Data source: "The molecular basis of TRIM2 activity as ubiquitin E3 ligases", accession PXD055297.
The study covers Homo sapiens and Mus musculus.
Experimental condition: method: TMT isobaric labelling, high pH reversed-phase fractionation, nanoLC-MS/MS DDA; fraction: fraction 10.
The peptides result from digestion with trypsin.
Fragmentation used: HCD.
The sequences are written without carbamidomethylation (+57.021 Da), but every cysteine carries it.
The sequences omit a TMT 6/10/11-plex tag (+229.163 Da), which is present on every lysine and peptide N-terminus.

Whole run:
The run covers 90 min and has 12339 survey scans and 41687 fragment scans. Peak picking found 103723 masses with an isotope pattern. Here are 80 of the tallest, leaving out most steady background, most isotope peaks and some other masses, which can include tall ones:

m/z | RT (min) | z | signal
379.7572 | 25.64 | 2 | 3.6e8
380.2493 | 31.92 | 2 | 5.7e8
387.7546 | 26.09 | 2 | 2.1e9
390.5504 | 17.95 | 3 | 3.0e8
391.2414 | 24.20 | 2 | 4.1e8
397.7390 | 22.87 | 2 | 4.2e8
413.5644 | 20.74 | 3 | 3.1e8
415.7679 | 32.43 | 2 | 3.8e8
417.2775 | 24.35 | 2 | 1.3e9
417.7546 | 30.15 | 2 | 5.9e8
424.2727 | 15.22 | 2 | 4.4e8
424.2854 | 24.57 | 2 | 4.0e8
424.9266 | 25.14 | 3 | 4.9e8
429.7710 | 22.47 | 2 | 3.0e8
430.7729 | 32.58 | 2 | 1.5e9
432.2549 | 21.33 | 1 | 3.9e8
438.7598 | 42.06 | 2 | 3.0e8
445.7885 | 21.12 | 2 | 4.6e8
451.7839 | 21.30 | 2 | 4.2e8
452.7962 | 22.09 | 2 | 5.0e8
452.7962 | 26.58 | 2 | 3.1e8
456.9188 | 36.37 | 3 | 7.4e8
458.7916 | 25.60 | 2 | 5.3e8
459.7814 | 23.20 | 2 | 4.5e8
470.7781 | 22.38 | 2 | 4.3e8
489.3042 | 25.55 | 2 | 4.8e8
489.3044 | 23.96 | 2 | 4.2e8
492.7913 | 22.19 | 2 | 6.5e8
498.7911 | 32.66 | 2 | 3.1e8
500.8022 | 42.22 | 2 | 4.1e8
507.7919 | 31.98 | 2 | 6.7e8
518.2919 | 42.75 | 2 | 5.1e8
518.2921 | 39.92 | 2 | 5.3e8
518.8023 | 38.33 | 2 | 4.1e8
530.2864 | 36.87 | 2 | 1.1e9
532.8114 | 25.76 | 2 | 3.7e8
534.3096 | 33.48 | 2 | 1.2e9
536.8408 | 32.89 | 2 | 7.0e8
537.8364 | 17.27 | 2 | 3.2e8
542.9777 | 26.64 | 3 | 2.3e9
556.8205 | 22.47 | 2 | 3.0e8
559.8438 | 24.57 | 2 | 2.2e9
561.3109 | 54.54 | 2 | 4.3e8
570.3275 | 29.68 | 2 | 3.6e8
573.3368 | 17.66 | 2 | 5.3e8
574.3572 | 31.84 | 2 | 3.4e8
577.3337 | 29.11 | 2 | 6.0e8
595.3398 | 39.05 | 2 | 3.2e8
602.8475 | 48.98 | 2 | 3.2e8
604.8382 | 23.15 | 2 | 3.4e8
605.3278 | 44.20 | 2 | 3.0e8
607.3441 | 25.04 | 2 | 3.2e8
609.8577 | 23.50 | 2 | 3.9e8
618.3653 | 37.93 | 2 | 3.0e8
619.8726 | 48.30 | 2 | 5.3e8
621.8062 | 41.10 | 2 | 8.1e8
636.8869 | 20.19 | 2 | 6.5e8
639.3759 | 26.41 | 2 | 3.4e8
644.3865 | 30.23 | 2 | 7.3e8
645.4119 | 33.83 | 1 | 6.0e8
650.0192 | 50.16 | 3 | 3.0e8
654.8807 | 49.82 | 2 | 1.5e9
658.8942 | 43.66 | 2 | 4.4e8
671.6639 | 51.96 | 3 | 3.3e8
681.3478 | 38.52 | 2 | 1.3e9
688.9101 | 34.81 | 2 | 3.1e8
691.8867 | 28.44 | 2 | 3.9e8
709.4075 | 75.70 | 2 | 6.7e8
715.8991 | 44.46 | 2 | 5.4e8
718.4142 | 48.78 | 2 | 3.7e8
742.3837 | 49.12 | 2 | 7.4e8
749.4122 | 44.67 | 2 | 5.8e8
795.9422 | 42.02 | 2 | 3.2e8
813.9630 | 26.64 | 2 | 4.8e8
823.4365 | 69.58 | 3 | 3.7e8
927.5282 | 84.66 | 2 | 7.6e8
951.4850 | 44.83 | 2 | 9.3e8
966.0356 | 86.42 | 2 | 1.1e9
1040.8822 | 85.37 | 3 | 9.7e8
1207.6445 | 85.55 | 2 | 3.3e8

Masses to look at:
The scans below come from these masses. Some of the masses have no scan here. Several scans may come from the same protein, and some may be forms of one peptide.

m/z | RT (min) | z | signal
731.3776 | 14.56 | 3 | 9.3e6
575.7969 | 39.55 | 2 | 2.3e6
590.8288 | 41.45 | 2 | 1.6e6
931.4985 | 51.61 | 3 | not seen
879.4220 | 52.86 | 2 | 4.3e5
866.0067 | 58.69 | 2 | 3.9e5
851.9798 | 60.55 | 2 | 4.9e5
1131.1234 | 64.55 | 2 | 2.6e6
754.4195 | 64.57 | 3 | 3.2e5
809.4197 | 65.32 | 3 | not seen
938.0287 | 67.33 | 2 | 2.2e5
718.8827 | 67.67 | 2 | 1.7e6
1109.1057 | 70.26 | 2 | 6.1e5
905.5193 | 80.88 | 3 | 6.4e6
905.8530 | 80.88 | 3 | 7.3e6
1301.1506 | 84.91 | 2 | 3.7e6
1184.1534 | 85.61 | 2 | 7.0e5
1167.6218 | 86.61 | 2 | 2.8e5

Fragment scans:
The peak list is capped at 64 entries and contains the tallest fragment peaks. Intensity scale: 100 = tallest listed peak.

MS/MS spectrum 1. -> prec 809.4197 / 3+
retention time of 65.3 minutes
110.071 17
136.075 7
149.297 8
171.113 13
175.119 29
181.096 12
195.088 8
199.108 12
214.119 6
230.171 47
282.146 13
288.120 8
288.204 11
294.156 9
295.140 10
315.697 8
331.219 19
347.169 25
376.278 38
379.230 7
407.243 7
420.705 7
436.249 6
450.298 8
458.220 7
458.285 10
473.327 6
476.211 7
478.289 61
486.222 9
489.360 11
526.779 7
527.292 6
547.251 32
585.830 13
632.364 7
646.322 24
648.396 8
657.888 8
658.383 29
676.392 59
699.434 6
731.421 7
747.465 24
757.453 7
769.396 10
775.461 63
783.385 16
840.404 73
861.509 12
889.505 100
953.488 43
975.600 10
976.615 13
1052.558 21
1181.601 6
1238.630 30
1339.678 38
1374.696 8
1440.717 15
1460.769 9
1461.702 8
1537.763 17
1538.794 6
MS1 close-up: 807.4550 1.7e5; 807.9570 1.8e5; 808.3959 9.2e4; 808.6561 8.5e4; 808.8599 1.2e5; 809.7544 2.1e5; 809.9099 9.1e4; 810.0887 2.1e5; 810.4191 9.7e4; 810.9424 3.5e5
Match: TFPTVNPTTGEVIGHVAEGDR
How sure: 99%
Next best: none found
Source protein: Aldehyde dehydrogenase X, mitochondrial (Aldh1b1, Q9CZS1)
Marked peaks: 175.119 is y1 | 347.169 is y3 | 476.211 is y4 | 547.251 is y5 | 646.322 is y6 | 783.385 is y7 | 840.404 is y8 | 420.705 is y8++ | 953.488 is y9 | 1052.558 is y10 | 526.779 is y10++ | 1181.601 is y11 | 1238.630 is y12 | 1339.678 is y13 | 1440.717 is y14 | 1537.763 is y15 | 769.396 is y15++ | 331.219 is b1 | 478.289 is b2 | 676.392 is b4 | 775.461 is b5 | 889.505 is b6 | 658.383 is b4-H2O | 757.453 is b5-H2O | 450.298 is a2 | 648.396 is a4 | 747.465 is a5 | 861.509 is a6 | 171.113 is int. IG | 195.088 is int. GH | 199.108 is int. PT | 214.119 is int. VN | 288.120 is int. TGE | 294.156 is int. GHV | 407.243 is int. VIGH | 486.222 is int. PTTGE | 110.071 is H immonium | 230.171 is cleaved tag

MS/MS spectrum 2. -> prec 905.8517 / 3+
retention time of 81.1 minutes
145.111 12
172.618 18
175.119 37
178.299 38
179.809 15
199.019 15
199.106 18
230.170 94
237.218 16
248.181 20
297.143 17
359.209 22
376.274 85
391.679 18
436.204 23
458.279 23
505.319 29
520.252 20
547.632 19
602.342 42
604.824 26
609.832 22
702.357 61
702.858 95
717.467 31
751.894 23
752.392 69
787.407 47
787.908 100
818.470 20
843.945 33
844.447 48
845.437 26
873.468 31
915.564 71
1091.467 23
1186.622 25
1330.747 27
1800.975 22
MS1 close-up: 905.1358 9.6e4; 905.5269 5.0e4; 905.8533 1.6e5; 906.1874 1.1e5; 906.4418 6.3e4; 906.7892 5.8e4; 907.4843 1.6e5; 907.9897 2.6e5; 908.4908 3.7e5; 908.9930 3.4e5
Match: EQEKDEADVALLPTIVEK isolated at M+1
How sure: 99%
Next best: none found
Source protein: PAX3- and PAX7-binding protein 1 (Paxbp1, P58501)
Marked peaks: 376.274 is y1 | 505.319 is y2 | 717.467 is y4 | 915.564 is y6 | 359.209 is b1 | 702.357 is b8++ | 751.894 is b9++ | 787.407 is b10++ | 843.945 is b11++ | 230.170 is cleaved tag | 702.858 is b8++ isotope | 752.392 is b9++ isotope | 787.908 is b10++ isotope | 844.447 is b11++ isotope

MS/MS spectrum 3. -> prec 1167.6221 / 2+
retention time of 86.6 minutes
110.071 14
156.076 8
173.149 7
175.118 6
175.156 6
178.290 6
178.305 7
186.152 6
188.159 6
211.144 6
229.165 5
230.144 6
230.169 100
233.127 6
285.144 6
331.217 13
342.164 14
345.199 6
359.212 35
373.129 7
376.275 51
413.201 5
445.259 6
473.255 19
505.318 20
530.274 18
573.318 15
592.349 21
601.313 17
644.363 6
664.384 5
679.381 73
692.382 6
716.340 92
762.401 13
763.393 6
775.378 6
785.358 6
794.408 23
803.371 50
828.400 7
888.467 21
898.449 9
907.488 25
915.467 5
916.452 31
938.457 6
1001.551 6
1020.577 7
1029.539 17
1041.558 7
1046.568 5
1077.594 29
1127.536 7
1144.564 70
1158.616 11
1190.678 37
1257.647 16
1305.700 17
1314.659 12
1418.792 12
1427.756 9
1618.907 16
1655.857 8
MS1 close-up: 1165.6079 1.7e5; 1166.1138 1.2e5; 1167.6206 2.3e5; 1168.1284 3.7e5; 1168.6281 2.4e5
Match: ENGADSILDLGLLDSSEK
How sure: 99%
Next best: none found
Source protein: E3 ubiquitin-protein ligase UBR5 (Ubr5, Q80TP3)
Marked peaks: 376.275 is y1 | 505.318 is y2 | 592.349 is y3 | 679.381 is y4 | 794.408 is y5 | 907.488 is y6 | 1020.577 is y7 | 1077.594 is y8 | 1190.678 is y9 | 1305.700 is y10 | 1418.792 is y11 | 1618.907 is y13 | 359.212 is b1 | 473.255 is b2 | 530.274 is b3 | 601.313 is b4 | 716.340 is b5 | 803.371 is b6 | 916.452 is b7 | 1029.539 is b8 | 1144.564 is b9 | 1257.647 is b10 | 1314.659 is b11 | 1427.756 is b12 | 1655.857 is b14 | 785.358 is b6-H2O | 898.449 is b7-H2O | 1127.536 is b9-NH3 | 331.217 is a1 | 445.259 is a2 | 573.318 is a4 | 775.378 is a6 | 1001.551 is a8 | 1158.616 is prec-H2O++ | 230.169 is cleaved tag

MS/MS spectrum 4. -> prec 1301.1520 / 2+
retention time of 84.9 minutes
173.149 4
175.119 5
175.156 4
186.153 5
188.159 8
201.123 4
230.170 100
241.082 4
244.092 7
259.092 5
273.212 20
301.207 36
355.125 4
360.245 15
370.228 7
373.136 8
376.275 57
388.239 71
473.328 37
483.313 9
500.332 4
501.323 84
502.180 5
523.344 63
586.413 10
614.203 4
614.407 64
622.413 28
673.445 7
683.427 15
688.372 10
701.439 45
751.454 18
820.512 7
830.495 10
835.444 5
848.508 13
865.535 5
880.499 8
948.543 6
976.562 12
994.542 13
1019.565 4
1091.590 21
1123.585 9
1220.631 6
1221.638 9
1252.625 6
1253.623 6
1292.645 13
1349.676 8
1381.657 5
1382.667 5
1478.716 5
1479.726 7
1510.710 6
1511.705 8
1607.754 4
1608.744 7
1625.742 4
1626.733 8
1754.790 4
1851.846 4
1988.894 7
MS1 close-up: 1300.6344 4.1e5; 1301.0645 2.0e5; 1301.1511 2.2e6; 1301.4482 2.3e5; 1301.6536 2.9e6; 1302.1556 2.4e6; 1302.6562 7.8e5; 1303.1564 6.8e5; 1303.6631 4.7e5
Match: ASLLSFQDEEEENEEVFK
How sure: 99%
Next best: none found
Source protein: PAX3- and PAX7-binding protein 1 (Paxbp1, P58501)
Marked peaks: 376.275 is y1 | 523.344 is y2 | 622.413 is y3 | 751.454 is y4 | 880.499 is y5 | 994.542 is y6 | 1123.585 is y7 | 1252.625 is y8 | 1381.657 is y9 | 1510.710 is y10 | 1625.742 is y11 | 301.207 is b1 | 388.239 is b2 | 501.323 is b3 | 614.407 is b4 | 701.439 is b5 | 848.508 is b6 | 976.562 is b7 | 1091.590 is b8 | 1220.631 is b9 | 1349.676 is b10 | 1478.716 is b11 | 1607.754 is b12 | 370.228 is b2-H2O | 483.313 is b3-H2O | 683.427 is b5-H2O | 830.495 is b6-H2O | 273.212 is a1 | 360.245 is a2 | 473.328 is a3 | 586.413 is a4 | 673.445 is a5 | 820.512 is a6 | 1292.645 is prec-NH3++ | 201.123 is int. SL | 241.082 is int. EE-H2O | 244.092 is int. QD | 259.092 is int. EE | 355.125 is int. QDE-H2O | 373.136 is int. QDE | 502.180 is int. QDEE | 230.170 is cleaved tag | 1253.623 is y8 isotope | 1382.667 is y9 isotope | 1479.726 is b11 isotope | 1511.705 is y10 isotope | 1608.744 is b12 isotope | 1626.733 is y11 isotope

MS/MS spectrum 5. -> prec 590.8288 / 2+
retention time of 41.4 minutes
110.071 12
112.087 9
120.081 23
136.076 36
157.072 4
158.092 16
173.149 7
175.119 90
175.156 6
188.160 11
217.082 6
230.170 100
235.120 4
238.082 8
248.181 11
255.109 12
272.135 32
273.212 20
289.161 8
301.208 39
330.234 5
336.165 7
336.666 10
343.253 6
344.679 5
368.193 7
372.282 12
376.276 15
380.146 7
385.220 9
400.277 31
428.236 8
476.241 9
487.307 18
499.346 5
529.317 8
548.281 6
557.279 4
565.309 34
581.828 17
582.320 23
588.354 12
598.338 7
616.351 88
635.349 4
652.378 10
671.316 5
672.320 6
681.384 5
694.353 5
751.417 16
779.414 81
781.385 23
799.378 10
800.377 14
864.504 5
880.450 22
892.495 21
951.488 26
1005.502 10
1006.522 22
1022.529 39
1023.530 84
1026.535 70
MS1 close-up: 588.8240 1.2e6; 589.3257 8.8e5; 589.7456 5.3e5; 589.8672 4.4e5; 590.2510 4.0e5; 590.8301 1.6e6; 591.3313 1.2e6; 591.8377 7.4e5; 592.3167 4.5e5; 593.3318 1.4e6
Match: AVSEYLNR
How sure: 99%
Next best: none found
Source protein: Transcription factor AP-2-beta (Tfap2b, Q61313)
Marked peaks: 175.119 is y1 | 289.161 is y2 | 565.309 is y4 | 694.353 is y5 | 781.385 is y6 | 880.450 is y7 | 301.208 is b1 | 400.277 is b2 | 487.307 is b3 | 616.351 is b4 | 779.414 is b5 | 892.495 is b6 | 158.092 is y1-NH3 | 272.135 is y2-NH3 | 385.220 is y3-NH3 | 548.281 is y4-NH3 | 598.338 is b4-H2O | 273.212 is a1 | 372.282 is a2 | 588.354 is a4 | 751.417 is a5 | 864.504 is a6 | 581.828 is prec-H2O++ | 582.320 is prec-NH3++ | 217.082 is int. SE | 380.146 is int. SEY | 112.087 is R-NH3 immonium | 136.076 is Y immonium | 230.170 is cleaved tag

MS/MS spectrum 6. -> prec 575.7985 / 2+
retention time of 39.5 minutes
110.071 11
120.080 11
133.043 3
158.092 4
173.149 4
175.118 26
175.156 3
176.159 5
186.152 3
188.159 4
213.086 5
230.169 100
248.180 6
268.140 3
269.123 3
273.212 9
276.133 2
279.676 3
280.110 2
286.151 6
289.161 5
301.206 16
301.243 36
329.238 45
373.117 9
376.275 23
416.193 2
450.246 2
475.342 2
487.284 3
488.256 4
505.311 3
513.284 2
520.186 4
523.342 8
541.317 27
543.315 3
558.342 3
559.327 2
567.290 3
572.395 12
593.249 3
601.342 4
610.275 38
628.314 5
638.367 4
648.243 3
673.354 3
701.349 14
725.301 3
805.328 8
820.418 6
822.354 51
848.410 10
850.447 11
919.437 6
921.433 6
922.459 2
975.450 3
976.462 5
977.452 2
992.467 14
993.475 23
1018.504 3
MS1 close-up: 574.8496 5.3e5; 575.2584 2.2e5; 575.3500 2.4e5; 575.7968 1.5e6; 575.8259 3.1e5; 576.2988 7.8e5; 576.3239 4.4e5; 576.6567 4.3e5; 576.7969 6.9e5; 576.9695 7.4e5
Match: VPDCFQR
How sure: 99%
Next best: none found
Source protein: E3 ubiquitin-protein ligase UBR5 (Ubr5, Q80TP3)
Marked peaks: 175.118 is y1 | 450.246 is y3 | 610.275 is y4 | 725.301 is y5 | 822.354 is y6 | 329.238 is b1 | 541.317 is b3 | 701.349 is b4 | 848.410 is b5 | 158.092 is y1-NH3 | 286.151 is y2-NH3 | 593.249 is y4-NH3 | 805.328 is y6-NH3 | 301.243 is a1 | 673.354 is a4 | 820.418 is a5 | 213.086 is int. PD | 276.133 is int. FQ | 373.117 is int. PDC | 520.186 is int. PDCF | 648.243 is int. PDCFQ | 120.080 is F immonium | 133.043 is C(cam) immonium | 230.169 is cleaved tag
Probable co-eluting peptide: ISECEAVHPVK/3 at m/z 576.32, with 376.275 is y1 | 475.342 is y2 | 559.327 is b3 | 572.395 is y3 | 919.437 is b6 | 1018.504 is b7

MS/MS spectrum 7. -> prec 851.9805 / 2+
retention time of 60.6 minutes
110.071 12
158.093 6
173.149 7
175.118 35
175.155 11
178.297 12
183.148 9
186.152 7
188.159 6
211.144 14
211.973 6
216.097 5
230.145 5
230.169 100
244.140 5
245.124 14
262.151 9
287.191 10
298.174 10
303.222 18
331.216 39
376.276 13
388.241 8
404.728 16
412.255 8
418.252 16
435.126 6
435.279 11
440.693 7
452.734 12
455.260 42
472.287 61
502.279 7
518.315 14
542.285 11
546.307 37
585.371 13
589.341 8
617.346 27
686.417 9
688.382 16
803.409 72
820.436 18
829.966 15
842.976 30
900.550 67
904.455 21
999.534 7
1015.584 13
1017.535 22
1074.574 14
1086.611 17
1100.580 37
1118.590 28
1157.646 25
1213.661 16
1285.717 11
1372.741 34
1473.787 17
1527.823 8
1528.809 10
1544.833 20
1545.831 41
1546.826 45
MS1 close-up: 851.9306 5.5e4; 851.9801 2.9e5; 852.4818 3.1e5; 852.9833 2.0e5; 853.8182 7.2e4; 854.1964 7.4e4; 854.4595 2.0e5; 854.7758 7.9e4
Match: TSQAADTLTIPLSR
How sure: 99%
Next best: none found
Source protein: HECT domain E3 ubiquitin protein ligase 4 (Hectd4, E9Q2E4)
Marked peaks: 175.118 is y1 | 262.151 is y2 | 472.287 is y4 | 585.371 is y5 | 686.417 is y6 | 900.550 is y8 | 1015.584 is y9 | 1086.611 is y10 | 1157.646 is y11 | 1285.717 is y12 | 1372.741 is y13 | 331.216 is b1 | 418.252 is b2 | 546.307 is b3 | 617.346 is b4 | 688.382 is b5 | 803.409 is b6 | 904.455 is b7 | 1017.535 is b8 | 1118.590 is b9 | 158.093 is y1-NH3 | 244.140 is y2-H2O | 245.124 is y2-NH3 | 455.260 is y4-NH3 | 999.534 is b8-H2O | 1100.580 is b9-H2O | 1213.661 is b10-H2O | 303.222 is a1 | 518.315 is a3 | 842.976 is prec-H2O++ | 183.148 is int. IP-CO | 211.144 is int. IP | 216.097 is int. SQ | 298.174 is int. PLS | 230.169 is cleaved tag

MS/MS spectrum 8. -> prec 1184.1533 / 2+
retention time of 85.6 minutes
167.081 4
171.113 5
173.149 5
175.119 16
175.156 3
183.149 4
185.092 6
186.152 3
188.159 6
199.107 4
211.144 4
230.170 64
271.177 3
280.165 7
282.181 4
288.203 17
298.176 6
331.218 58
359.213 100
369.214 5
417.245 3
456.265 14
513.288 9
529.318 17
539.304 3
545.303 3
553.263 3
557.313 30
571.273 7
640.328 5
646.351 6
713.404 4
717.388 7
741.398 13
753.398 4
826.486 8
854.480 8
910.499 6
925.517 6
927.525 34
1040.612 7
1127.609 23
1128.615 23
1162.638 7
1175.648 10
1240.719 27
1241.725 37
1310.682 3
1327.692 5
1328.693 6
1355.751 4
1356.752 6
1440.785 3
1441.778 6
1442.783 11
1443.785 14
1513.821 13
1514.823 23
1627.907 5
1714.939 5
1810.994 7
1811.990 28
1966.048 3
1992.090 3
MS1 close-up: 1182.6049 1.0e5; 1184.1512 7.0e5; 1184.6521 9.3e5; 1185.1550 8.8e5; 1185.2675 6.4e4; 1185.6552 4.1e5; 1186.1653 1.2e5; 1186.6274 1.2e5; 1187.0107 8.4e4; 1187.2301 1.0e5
Match: EPTPSIASDISLPIATQELR
How sure: 99%
Next best: none found
Source protein: Extended synaptotagmin-2 (Esyt2, Q3TZZ7)
Marked peaks: 175.119 is y1 | 288.203 is y2 | 417.245 is y3 | 545.303 is y4 | 646.351 is y5 | 717.388 is y6 | 927.525 is y8 | 1040.612 is y9 | 1240.719 is y11 | 1355.751 is y12 | 1442.783 is y13 | 1513.821 is y14 | 1810.994 is y17 | 359.213 is b1 | 456.265 is b2 | 557.313 is b3 | 741.398 is b5 | 854.480 is b6 | 925.517 is b7 | 1327.692 is b11 | 1440.785 is b12 | 271.177 is y2-NH3 | 910.499 is y8-NH3 | 539.304 is b3-H2O | 331.218 is a1 | 529.318 is a3 | 713.404 is a5 | 826.486 is a6 | 167.081 is int. PS-H2O | 171.113 is int. PT-CO | 183.149 is int. LP-CO | 185.092 is int. PS | 199.107 is int. PT | 211.144 is int. LP | 280.165 is int. PSI-H2O | 282.181 is int. PIA | 298.176 is int. PSI | 369.214 is int. PSIA | 571.273 is int. PSIASD | 640.328 is int. PIATQE | 230.170 is cleaved tag | 1241.725 is y11 isotope | 1328.693 is b11 isotope | 1356.752 is y12 isotope | 1443.785 is y13 isotope | 1514.823 is y14 isotope

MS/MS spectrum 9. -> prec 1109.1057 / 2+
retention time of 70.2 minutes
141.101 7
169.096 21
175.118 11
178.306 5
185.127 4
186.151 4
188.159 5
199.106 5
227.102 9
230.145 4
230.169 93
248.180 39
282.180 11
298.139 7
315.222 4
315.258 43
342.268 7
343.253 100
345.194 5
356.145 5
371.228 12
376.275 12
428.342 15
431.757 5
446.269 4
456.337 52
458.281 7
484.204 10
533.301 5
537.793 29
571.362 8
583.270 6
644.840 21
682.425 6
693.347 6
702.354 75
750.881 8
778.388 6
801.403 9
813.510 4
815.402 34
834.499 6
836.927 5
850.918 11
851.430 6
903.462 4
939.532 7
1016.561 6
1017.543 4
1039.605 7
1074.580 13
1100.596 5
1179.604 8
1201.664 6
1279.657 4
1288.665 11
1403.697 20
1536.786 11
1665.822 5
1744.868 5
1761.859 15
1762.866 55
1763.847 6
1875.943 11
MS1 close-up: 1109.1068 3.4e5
Match: LLPEEQVYLNQQSGTIR
How sure: 99%
Next best: none found
Source protein: E3 ubiquitin-protein ligase UBR5 (Ubr5, Q80TP3)
Marked peaks: 175.118 is y1 | 446.269 is y4 | 533.301 is y5 | 903.462 is y8 | 1179.604 is y10 | 1761.859 is y15 | 343.253 is b1 | 456.337 is b2 | 682.425 is b4 | 939.532 is b6 | 1201.664 is b8 | 315.258 is a1 | 428.342 is a2 | 1100.596 is prec-NH3++ | 356.145 is int. PEE | 484.204 is int. PEEQ | 583.270 is int. PEEQV | 230.169 is cleaved tag

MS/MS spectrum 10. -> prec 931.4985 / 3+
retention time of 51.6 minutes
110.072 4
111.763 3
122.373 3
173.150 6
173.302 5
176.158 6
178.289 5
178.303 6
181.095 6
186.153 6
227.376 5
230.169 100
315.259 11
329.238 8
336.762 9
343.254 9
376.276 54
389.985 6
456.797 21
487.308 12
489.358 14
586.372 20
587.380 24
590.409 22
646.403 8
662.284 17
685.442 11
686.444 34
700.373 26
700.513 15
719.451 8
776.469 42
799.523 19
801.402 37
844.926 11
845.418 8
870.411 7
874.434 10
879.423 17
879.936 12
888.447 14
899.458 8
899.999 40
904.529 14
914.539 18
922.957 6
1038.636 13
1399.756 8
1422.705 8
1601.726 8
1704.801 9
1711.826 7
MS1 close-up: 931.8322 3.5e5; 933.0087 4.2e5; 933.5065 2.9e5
Match: IKPDENEDSDSSLQGETLK
How sure: 99%
Next best: none found
Source protein: HECT domain E3 ubiquitin protein ligase 4 (Hectd4, E9Q2E4)
Marked peaks: 376.276 is y1 | 489.358 is y2 | 590.409 is y3 | 719.451 is y4 | 776.469 is y5 | 904.529 is y6 | 343.254 is b1 | 700.513 is b2 | 456.797 is b4++ | 1399.756 is b8 | 700.373 is b8++ | 801.402 is b10++ | 844.926 is b11++ | 888.447 is b12++ | 879.423 is b12-H2O++ | 879.936 is b12-NH3++ | 315.259 is a1 | 230.169 is cleaved tag

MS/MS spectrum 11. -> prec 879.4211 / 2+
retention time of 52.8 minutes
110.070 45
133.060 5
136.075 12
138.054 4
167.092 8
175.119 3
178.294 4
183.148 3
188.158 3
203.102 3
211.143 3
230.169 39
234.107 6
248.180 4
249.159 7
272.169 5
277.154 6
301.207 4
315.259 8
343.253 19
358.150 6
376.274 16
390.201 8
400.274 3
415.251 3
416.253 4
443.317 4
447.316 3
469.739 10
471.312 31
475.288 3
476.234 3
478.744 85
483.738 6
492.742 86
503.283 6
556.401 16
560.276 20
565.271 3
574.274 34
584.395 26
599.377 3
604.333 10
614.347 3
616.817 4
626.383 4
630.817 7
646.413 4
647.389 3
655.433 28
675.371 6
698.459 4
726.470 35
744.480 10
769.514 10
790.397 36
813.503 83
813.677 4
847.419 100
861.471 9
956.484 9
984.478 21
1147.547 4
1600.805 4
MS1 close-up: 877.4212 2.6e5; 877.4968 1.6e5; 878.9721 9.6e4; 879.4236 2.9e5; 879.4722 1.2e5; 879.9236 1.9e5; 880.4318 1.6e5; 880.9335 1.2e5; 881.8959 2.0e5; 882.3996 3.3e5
Match: CLTADGHYLYTTN
How sure: 99%
Next best: none found
Source protein: HECT domain E3 ubiquitin protein ligase 4 (Hectd4, E9Q2E4)
Marked peaks: 133.060 is y1 | 234.107 is y2 | 390.201 is b1 | 503.283 is b2 | 604.333 is b3 | 675.371 is b4 | 790.397 is b5 | 847.419 is b6 | 984.478 is b7 | 492.742 is b7++ | 1147.547 is b8 | 574.274 is b8++ | 630.817 is b9++ | 483.738 is b7-H2O++ | 565.271 is b8-H2O++ | 475.288 is a2 | 956.484 is a7 | 203.102 is int. TT | 249.159 is int. YL-CO | 277.154 is int. YL | 358.150 is int. GHY | 110.070 is H immonium | 136.075 is Y immonium | 230.169 is cleaved tag

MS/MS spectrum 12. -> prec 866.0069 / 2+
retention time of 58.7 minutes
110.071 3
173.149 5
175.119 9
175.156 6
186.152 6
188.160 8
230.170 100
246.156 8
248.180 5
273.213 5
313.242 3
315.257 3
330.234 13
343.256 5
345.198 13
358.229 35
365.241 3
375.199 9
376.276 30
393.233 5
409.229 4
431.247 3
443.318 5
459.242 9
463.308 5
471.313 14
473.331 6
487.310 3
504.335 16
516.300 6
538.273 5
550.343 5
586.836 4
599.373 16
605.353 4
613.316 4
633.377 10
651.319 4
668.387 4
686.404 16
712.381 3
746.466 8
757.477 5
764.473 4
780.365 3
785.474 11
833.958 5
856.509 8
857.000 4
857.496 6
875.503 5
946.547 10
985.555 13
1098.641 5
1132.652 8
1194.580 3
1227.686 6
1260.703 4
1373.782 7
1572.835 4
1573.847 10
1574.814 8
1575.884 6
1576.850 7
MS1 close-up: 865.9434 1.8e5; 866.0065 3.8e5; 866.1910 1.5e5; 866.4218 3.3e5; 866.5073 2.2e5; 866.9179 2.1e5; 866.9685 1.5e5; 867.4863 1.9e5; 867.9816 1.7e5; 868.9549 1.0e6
Match: QLQSVAELEQK
How sure: 99%
Next best: none found
Source protein: HECT domain E3 ubiquitin protein ligase 4 (Hectd4, E9Q2E4)
Marked peaks: 376.276 is y1 | 504.335 is y2 | 633.377 is y3 | 746.466 is y4 | 875.503 is y5 | 946.547 is y6 | 1132.652 is y8 | 1260.703 is y9 | 1373.782 is y10 | 358.229 is b1 | 471.313 is b2 | 599.373 is b3 | 686.404 is b4 | 785.474 is b5 | 856.509 is b6 | 985.555 is b7 | 1098.641 is b8 | 1227.686 is b9 | 487.310 is y2-NH3 | 668.387 is b4-H2O | 330.234 is a1 | 443.318 is a2 | 757.477 is a5 | 857.000 is prec-H2O++ | 857.496 is prec-NH3++ | 230.170 is cleaved tag

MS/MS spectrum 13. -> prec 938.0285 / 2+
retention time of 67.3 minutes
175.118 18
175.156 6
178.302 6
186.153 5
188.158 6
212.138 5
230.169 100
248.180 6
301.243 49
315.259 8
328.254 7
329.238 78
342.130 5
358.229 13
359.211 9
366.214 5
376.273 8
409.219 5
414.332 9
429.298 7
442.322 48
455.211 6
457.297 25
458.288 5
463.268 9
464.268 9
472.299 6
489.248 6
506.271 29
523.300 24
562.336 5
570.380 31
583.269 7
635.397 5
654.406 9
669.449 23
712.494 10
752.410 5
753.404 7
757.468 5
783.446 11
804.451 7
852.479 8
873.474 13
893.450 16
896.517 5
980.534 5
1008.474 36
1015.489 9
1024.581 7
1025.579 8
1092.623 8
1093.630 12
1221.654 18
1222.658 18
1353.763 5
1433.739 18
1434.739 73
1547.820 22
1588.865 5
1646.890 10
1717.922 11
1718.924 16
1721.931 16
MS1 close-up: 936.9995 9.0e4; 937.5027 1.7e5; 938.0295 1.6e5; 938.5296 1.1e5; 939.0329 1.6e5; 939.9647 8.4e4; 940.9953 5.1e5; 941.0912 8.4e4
Match: VLPDELQVSAAPPGPR
How sure: 99%
Next best: none found
Source protein: Immunoglobulin superfamily member 8 (Igsf8, A0A0R4J117)
Marked peaks: 175.118 is y1 | 523.300 is y5 | 752.410 is y8 | 1092.623 is y11 | 1221.654 is y12 | 1433.739 is y14 | 329.238 is b1 | 442.322 is b2 | 654.406 is b4 | 783.446 is b5 | 896.517 is b6 | 1024.581 is b7 | 409.219 is y4-NH3 | 506.271 is y5-NH3 | 301.243 is a1 | 414.332 is a2 | 342.130 is int. PDE | 455.211 is int. LPDE | 583.269 is int. PDELQ | 230.169 is cleaved tag | 1025.579 is b7 isotope | 1222.658 is y12 isotope

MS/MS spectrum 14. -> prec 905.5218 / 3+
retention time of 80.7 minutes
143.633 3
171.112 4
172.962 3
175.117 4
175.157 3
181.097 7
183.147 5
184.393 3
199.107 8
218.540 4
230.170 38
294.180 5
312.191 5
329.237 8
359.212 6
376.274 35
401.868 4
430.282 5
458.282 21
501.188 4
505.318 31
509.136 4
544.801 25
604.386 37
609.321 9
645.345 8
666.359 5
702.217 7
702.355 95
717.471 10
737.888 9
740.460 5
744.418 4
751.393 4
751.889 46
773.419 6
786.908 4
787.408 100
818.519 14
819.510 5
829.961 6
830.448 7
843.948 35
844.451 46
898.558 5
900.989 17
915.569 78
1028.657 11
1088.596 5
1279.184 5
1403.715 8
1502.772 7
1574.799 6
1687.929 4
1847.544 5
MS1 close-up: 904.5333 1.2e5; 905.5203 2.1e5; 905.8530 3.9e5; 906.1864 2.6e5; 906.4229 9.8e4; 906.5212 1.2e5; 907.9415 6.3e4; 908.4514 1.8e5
Match: EQEKDEADVALLPTIVEK
How sure: 99%
Next best: none found
Source protein: PAX3- and PAX7-binding protein 1 (Paxbp1, P58501)
Marked peaks: 376.274 is y1 | 505.318 is y2 | 604.386 is y3 | 717.471 is y4 | 818.519 is y5 | 915.569 is y6 | 1028.657 is y7 | 359.212 is b1 | 1088.596 is b5 | 544.801 is b5++ | 609.321 is b6++ | 1403.715 is b8 | 702.355 is b8++ | 1502.772 is b9 | 751.889 is b9++ | 787.408 is b10++ | 843.948 is b11++ | 294.180 is y3-NH3++ | 171.112 is int. VA | 181.097 is int. PT-H2O | 199.107 is int. PT | 312.191 is int. LPT | 230.170 is cleaved tag | 844.451 is b11++ isotope

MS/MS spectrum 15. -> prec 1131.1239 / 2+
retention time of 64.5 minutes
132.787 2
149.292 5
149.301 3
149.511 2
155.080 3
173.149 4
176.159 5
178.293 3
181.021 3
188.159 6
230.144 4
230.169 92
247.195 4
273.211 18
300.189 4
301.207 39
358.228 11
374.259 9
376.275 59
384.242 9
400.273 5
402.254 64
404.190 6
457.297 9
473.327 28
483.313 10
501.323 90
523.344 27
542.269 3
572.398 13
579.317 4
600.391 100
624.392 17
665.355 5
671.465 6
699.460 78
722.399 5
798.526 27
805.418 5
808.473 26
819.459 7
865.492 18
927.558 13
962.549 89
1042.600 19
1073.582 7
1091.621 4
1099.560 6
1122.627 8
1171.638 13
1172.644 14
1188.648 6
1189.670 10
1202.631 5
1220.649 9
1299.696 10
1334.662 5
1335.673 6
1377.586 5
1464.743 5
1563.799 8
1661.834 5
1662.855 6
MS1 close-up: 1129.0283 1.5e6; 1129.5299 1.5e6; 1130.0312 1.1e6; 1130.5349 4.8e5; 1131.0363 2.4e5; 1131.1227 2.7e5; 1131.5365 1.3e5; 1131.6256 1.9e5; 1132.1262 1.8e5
Match: ATVVVVEDEQPGPSTFK
How sure: 99%
Next best: none found
Source protein: SWI/SNF-related matrix-associated actin-dependent regulator of chromatin subfamily A member 1 (Smarca1, Q6PGB8)
Marked peaks: 376.275 is y1 | 523.344 is y2 | 624.392 is y3 | 808.473 is y5 | 865.492 is y6 | 962.549 is y7 | 301.207 is b1 | 402.254 is b2 | 501.323 is b3 | 600.391 is b4 | 699.460 is b5 | 798.526 is b6 | 1042.600 is b8 | 1171.638 is b9 | 1299.696 is b10 | 1073.582 is y8-NH3 | 1202.631 is y9-NH3 | 384.242 is b2-H2O | 483.313 is b3-H2O | 273.211 is a1 | 374.259 is a2 | 473.327 is a3 | 572.398 is a4 | 671.465 is a5 | 155.080 is int. PG | 300.189 is int. TVV | 230.169 is cleaved tag | 1172.644 is b9 isotope

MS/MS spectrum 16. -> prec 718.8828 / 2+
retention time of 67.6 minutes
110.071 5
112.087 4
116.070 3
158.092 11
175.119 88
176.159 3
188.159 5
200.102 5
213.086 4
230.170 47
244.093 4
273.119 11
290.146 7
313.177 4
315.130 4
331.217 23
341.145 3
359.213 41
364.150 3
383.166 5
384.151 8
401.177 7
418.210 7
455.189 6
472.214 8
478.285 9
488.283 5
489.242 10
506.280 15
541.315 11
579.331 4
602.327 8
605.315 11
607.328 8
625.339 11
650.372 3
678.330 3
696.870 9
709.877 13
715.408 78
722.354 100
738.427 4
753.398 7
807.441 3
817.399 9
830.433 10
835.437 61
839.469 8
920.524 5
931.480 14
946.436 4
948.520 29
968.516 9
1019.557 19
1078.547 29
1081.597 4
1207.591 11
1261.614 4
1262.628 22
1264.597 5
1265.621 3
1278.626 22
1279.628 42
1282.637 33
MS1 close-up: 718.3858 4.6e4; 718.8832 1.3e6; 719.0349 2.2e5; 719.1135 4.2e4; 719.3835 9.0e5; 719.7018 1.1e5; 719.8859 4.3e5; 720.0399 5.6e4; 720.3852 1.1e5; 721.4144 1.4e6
Match: EFTDLLAQDR
How sure: 99%
Next best: none found
Source protein: Transcription factor AP-2-beta (Tfap2b, Q61313) (or a close relative)
Marked peaks: 175.119 is y1 | 290.146 is y2 | 418.210 is y3 | 489.242 is y4 | 602.327 is y5 | 715.408 is y6 | 830.433 is y7 | 931.480 is y8 | 1078.547 is y9 | 359.213 is b1 | 506.280 is b2 | 607.328 is b3 | 722.354 is b4 | 835.437 is b5 | 948.520 is b6 | 1019.557 is b7 | 158.092 is y1-NH3 | 273.119 is y2-NH3 | 401.177 is y3-NH3 | 472.214 is y4-NH3 | 331.217 is a1 | 478.285 is a2 | 579.331 is a3 | 807.441 is a5 | 920.524 is a6 | 709.877 is prec-H2O++ | 200.102 is int. AQ | 244.093 is int. QD | 315.130 is int. AQD | 364.150 is int. FTD | 112.087 is R-NH3 immonium | 230.170 is cleaved tag
Probable co-eluting peptide: IM(ox)DPDEQLETLHEALR/3 at m/z 719.03, with 488.283 is y4 | 605.315 is b3 | 625.339 is y5 | 738.427 is y6 | 817.399 is b5 | 839.469 is y7 | 946.436 is b6 | 968.516 is y8 | 1081.597 is y9

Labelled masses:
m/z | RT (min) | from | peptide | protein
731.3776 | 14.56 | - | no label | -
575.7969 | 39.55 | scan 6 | VPDCFQR | Ubr5
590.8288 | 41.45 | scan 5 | AVSEYLNR | Tfap2b
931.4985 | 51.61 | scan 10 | IKPDENEDSDSSLQGETLK | Hectd4
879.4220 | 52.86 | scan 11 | CLTADGHYLYTTN | Hectd4
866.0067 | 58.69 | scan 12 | QLQSVAELEQK | Hectd4
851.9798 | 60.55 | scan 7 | TSQAADTLTIPLSR | Hectd4
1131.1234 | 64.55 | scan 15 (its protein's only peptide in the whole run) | ATVVVVEDEQPGPSTFK | Smarca1 (rests on one peptide)
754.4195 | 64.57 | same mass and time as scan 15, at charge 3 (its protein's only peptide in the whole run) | ATVVVVEDEQPGPSTFK | Smarca1 (rests on one peptide)
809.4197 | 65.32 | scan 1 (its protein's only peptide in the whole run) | TFPTVNPTTGEVIGHVAEGDR | Aldh1b1 (rests on one peptide)
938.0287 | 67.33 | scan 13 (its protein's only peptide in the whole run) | VLPDELQVSAAPPGPR | Igsf8 (rests on one peptide)
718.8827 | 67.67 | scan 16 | EFTDLLAQDR | Tfap2b (or a close relative)
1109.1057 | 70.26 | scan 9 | LLPEEQVYLNQQSGTIR | Ubr5
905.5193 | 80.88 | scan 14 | EQEKDEADVALLPTIVEK | Paxbp1
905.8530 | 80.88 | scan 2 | EQEKDEADVALLPTIVEK isolated at M+1 | Paxbp1
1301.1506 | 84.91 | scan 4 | ASLLSFQDEEEENEEVFK | Paxbp1
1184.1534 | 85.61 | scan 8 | EPTPSIASDISLPIATQELR | Esyt2
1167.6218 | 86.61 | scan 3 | ENGADSILDLGLLDSSEK | Ubr5

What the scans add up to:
- Scans 2, 4 and 14: 2 peptides of PAX3- and PAX7-binding protein 1 (Paxbp1, P58501). These scans cover residues 106-123 and 667-684 of its 919 residues.
- Scans 3, 6 and 9: 3 peptides of E3 ubiquitin-protein ligase UBR5 (Ubr5, Q80TP3). These scans cover residues 721-727, 1357-1373 and 2449-2466 of its 2792 residues.
- Scans 5 and 16: 2 peptides of Transcription factor AP-2-beta (Tfap2b, Q61313). These scans cover residues 335-342 and 366-375 of its 459 residues. 1 of the peptides could also come from a close relative.
- Scans 7, 10, 11 and 12: 4 peptides of HECT domain E3 ubiquitin protein ligase 4 (Hectd4, E9Q2E4). These scans cover residues 315-327, 899-917, 1380-1390 and 2209-2222 of its 4418 residues.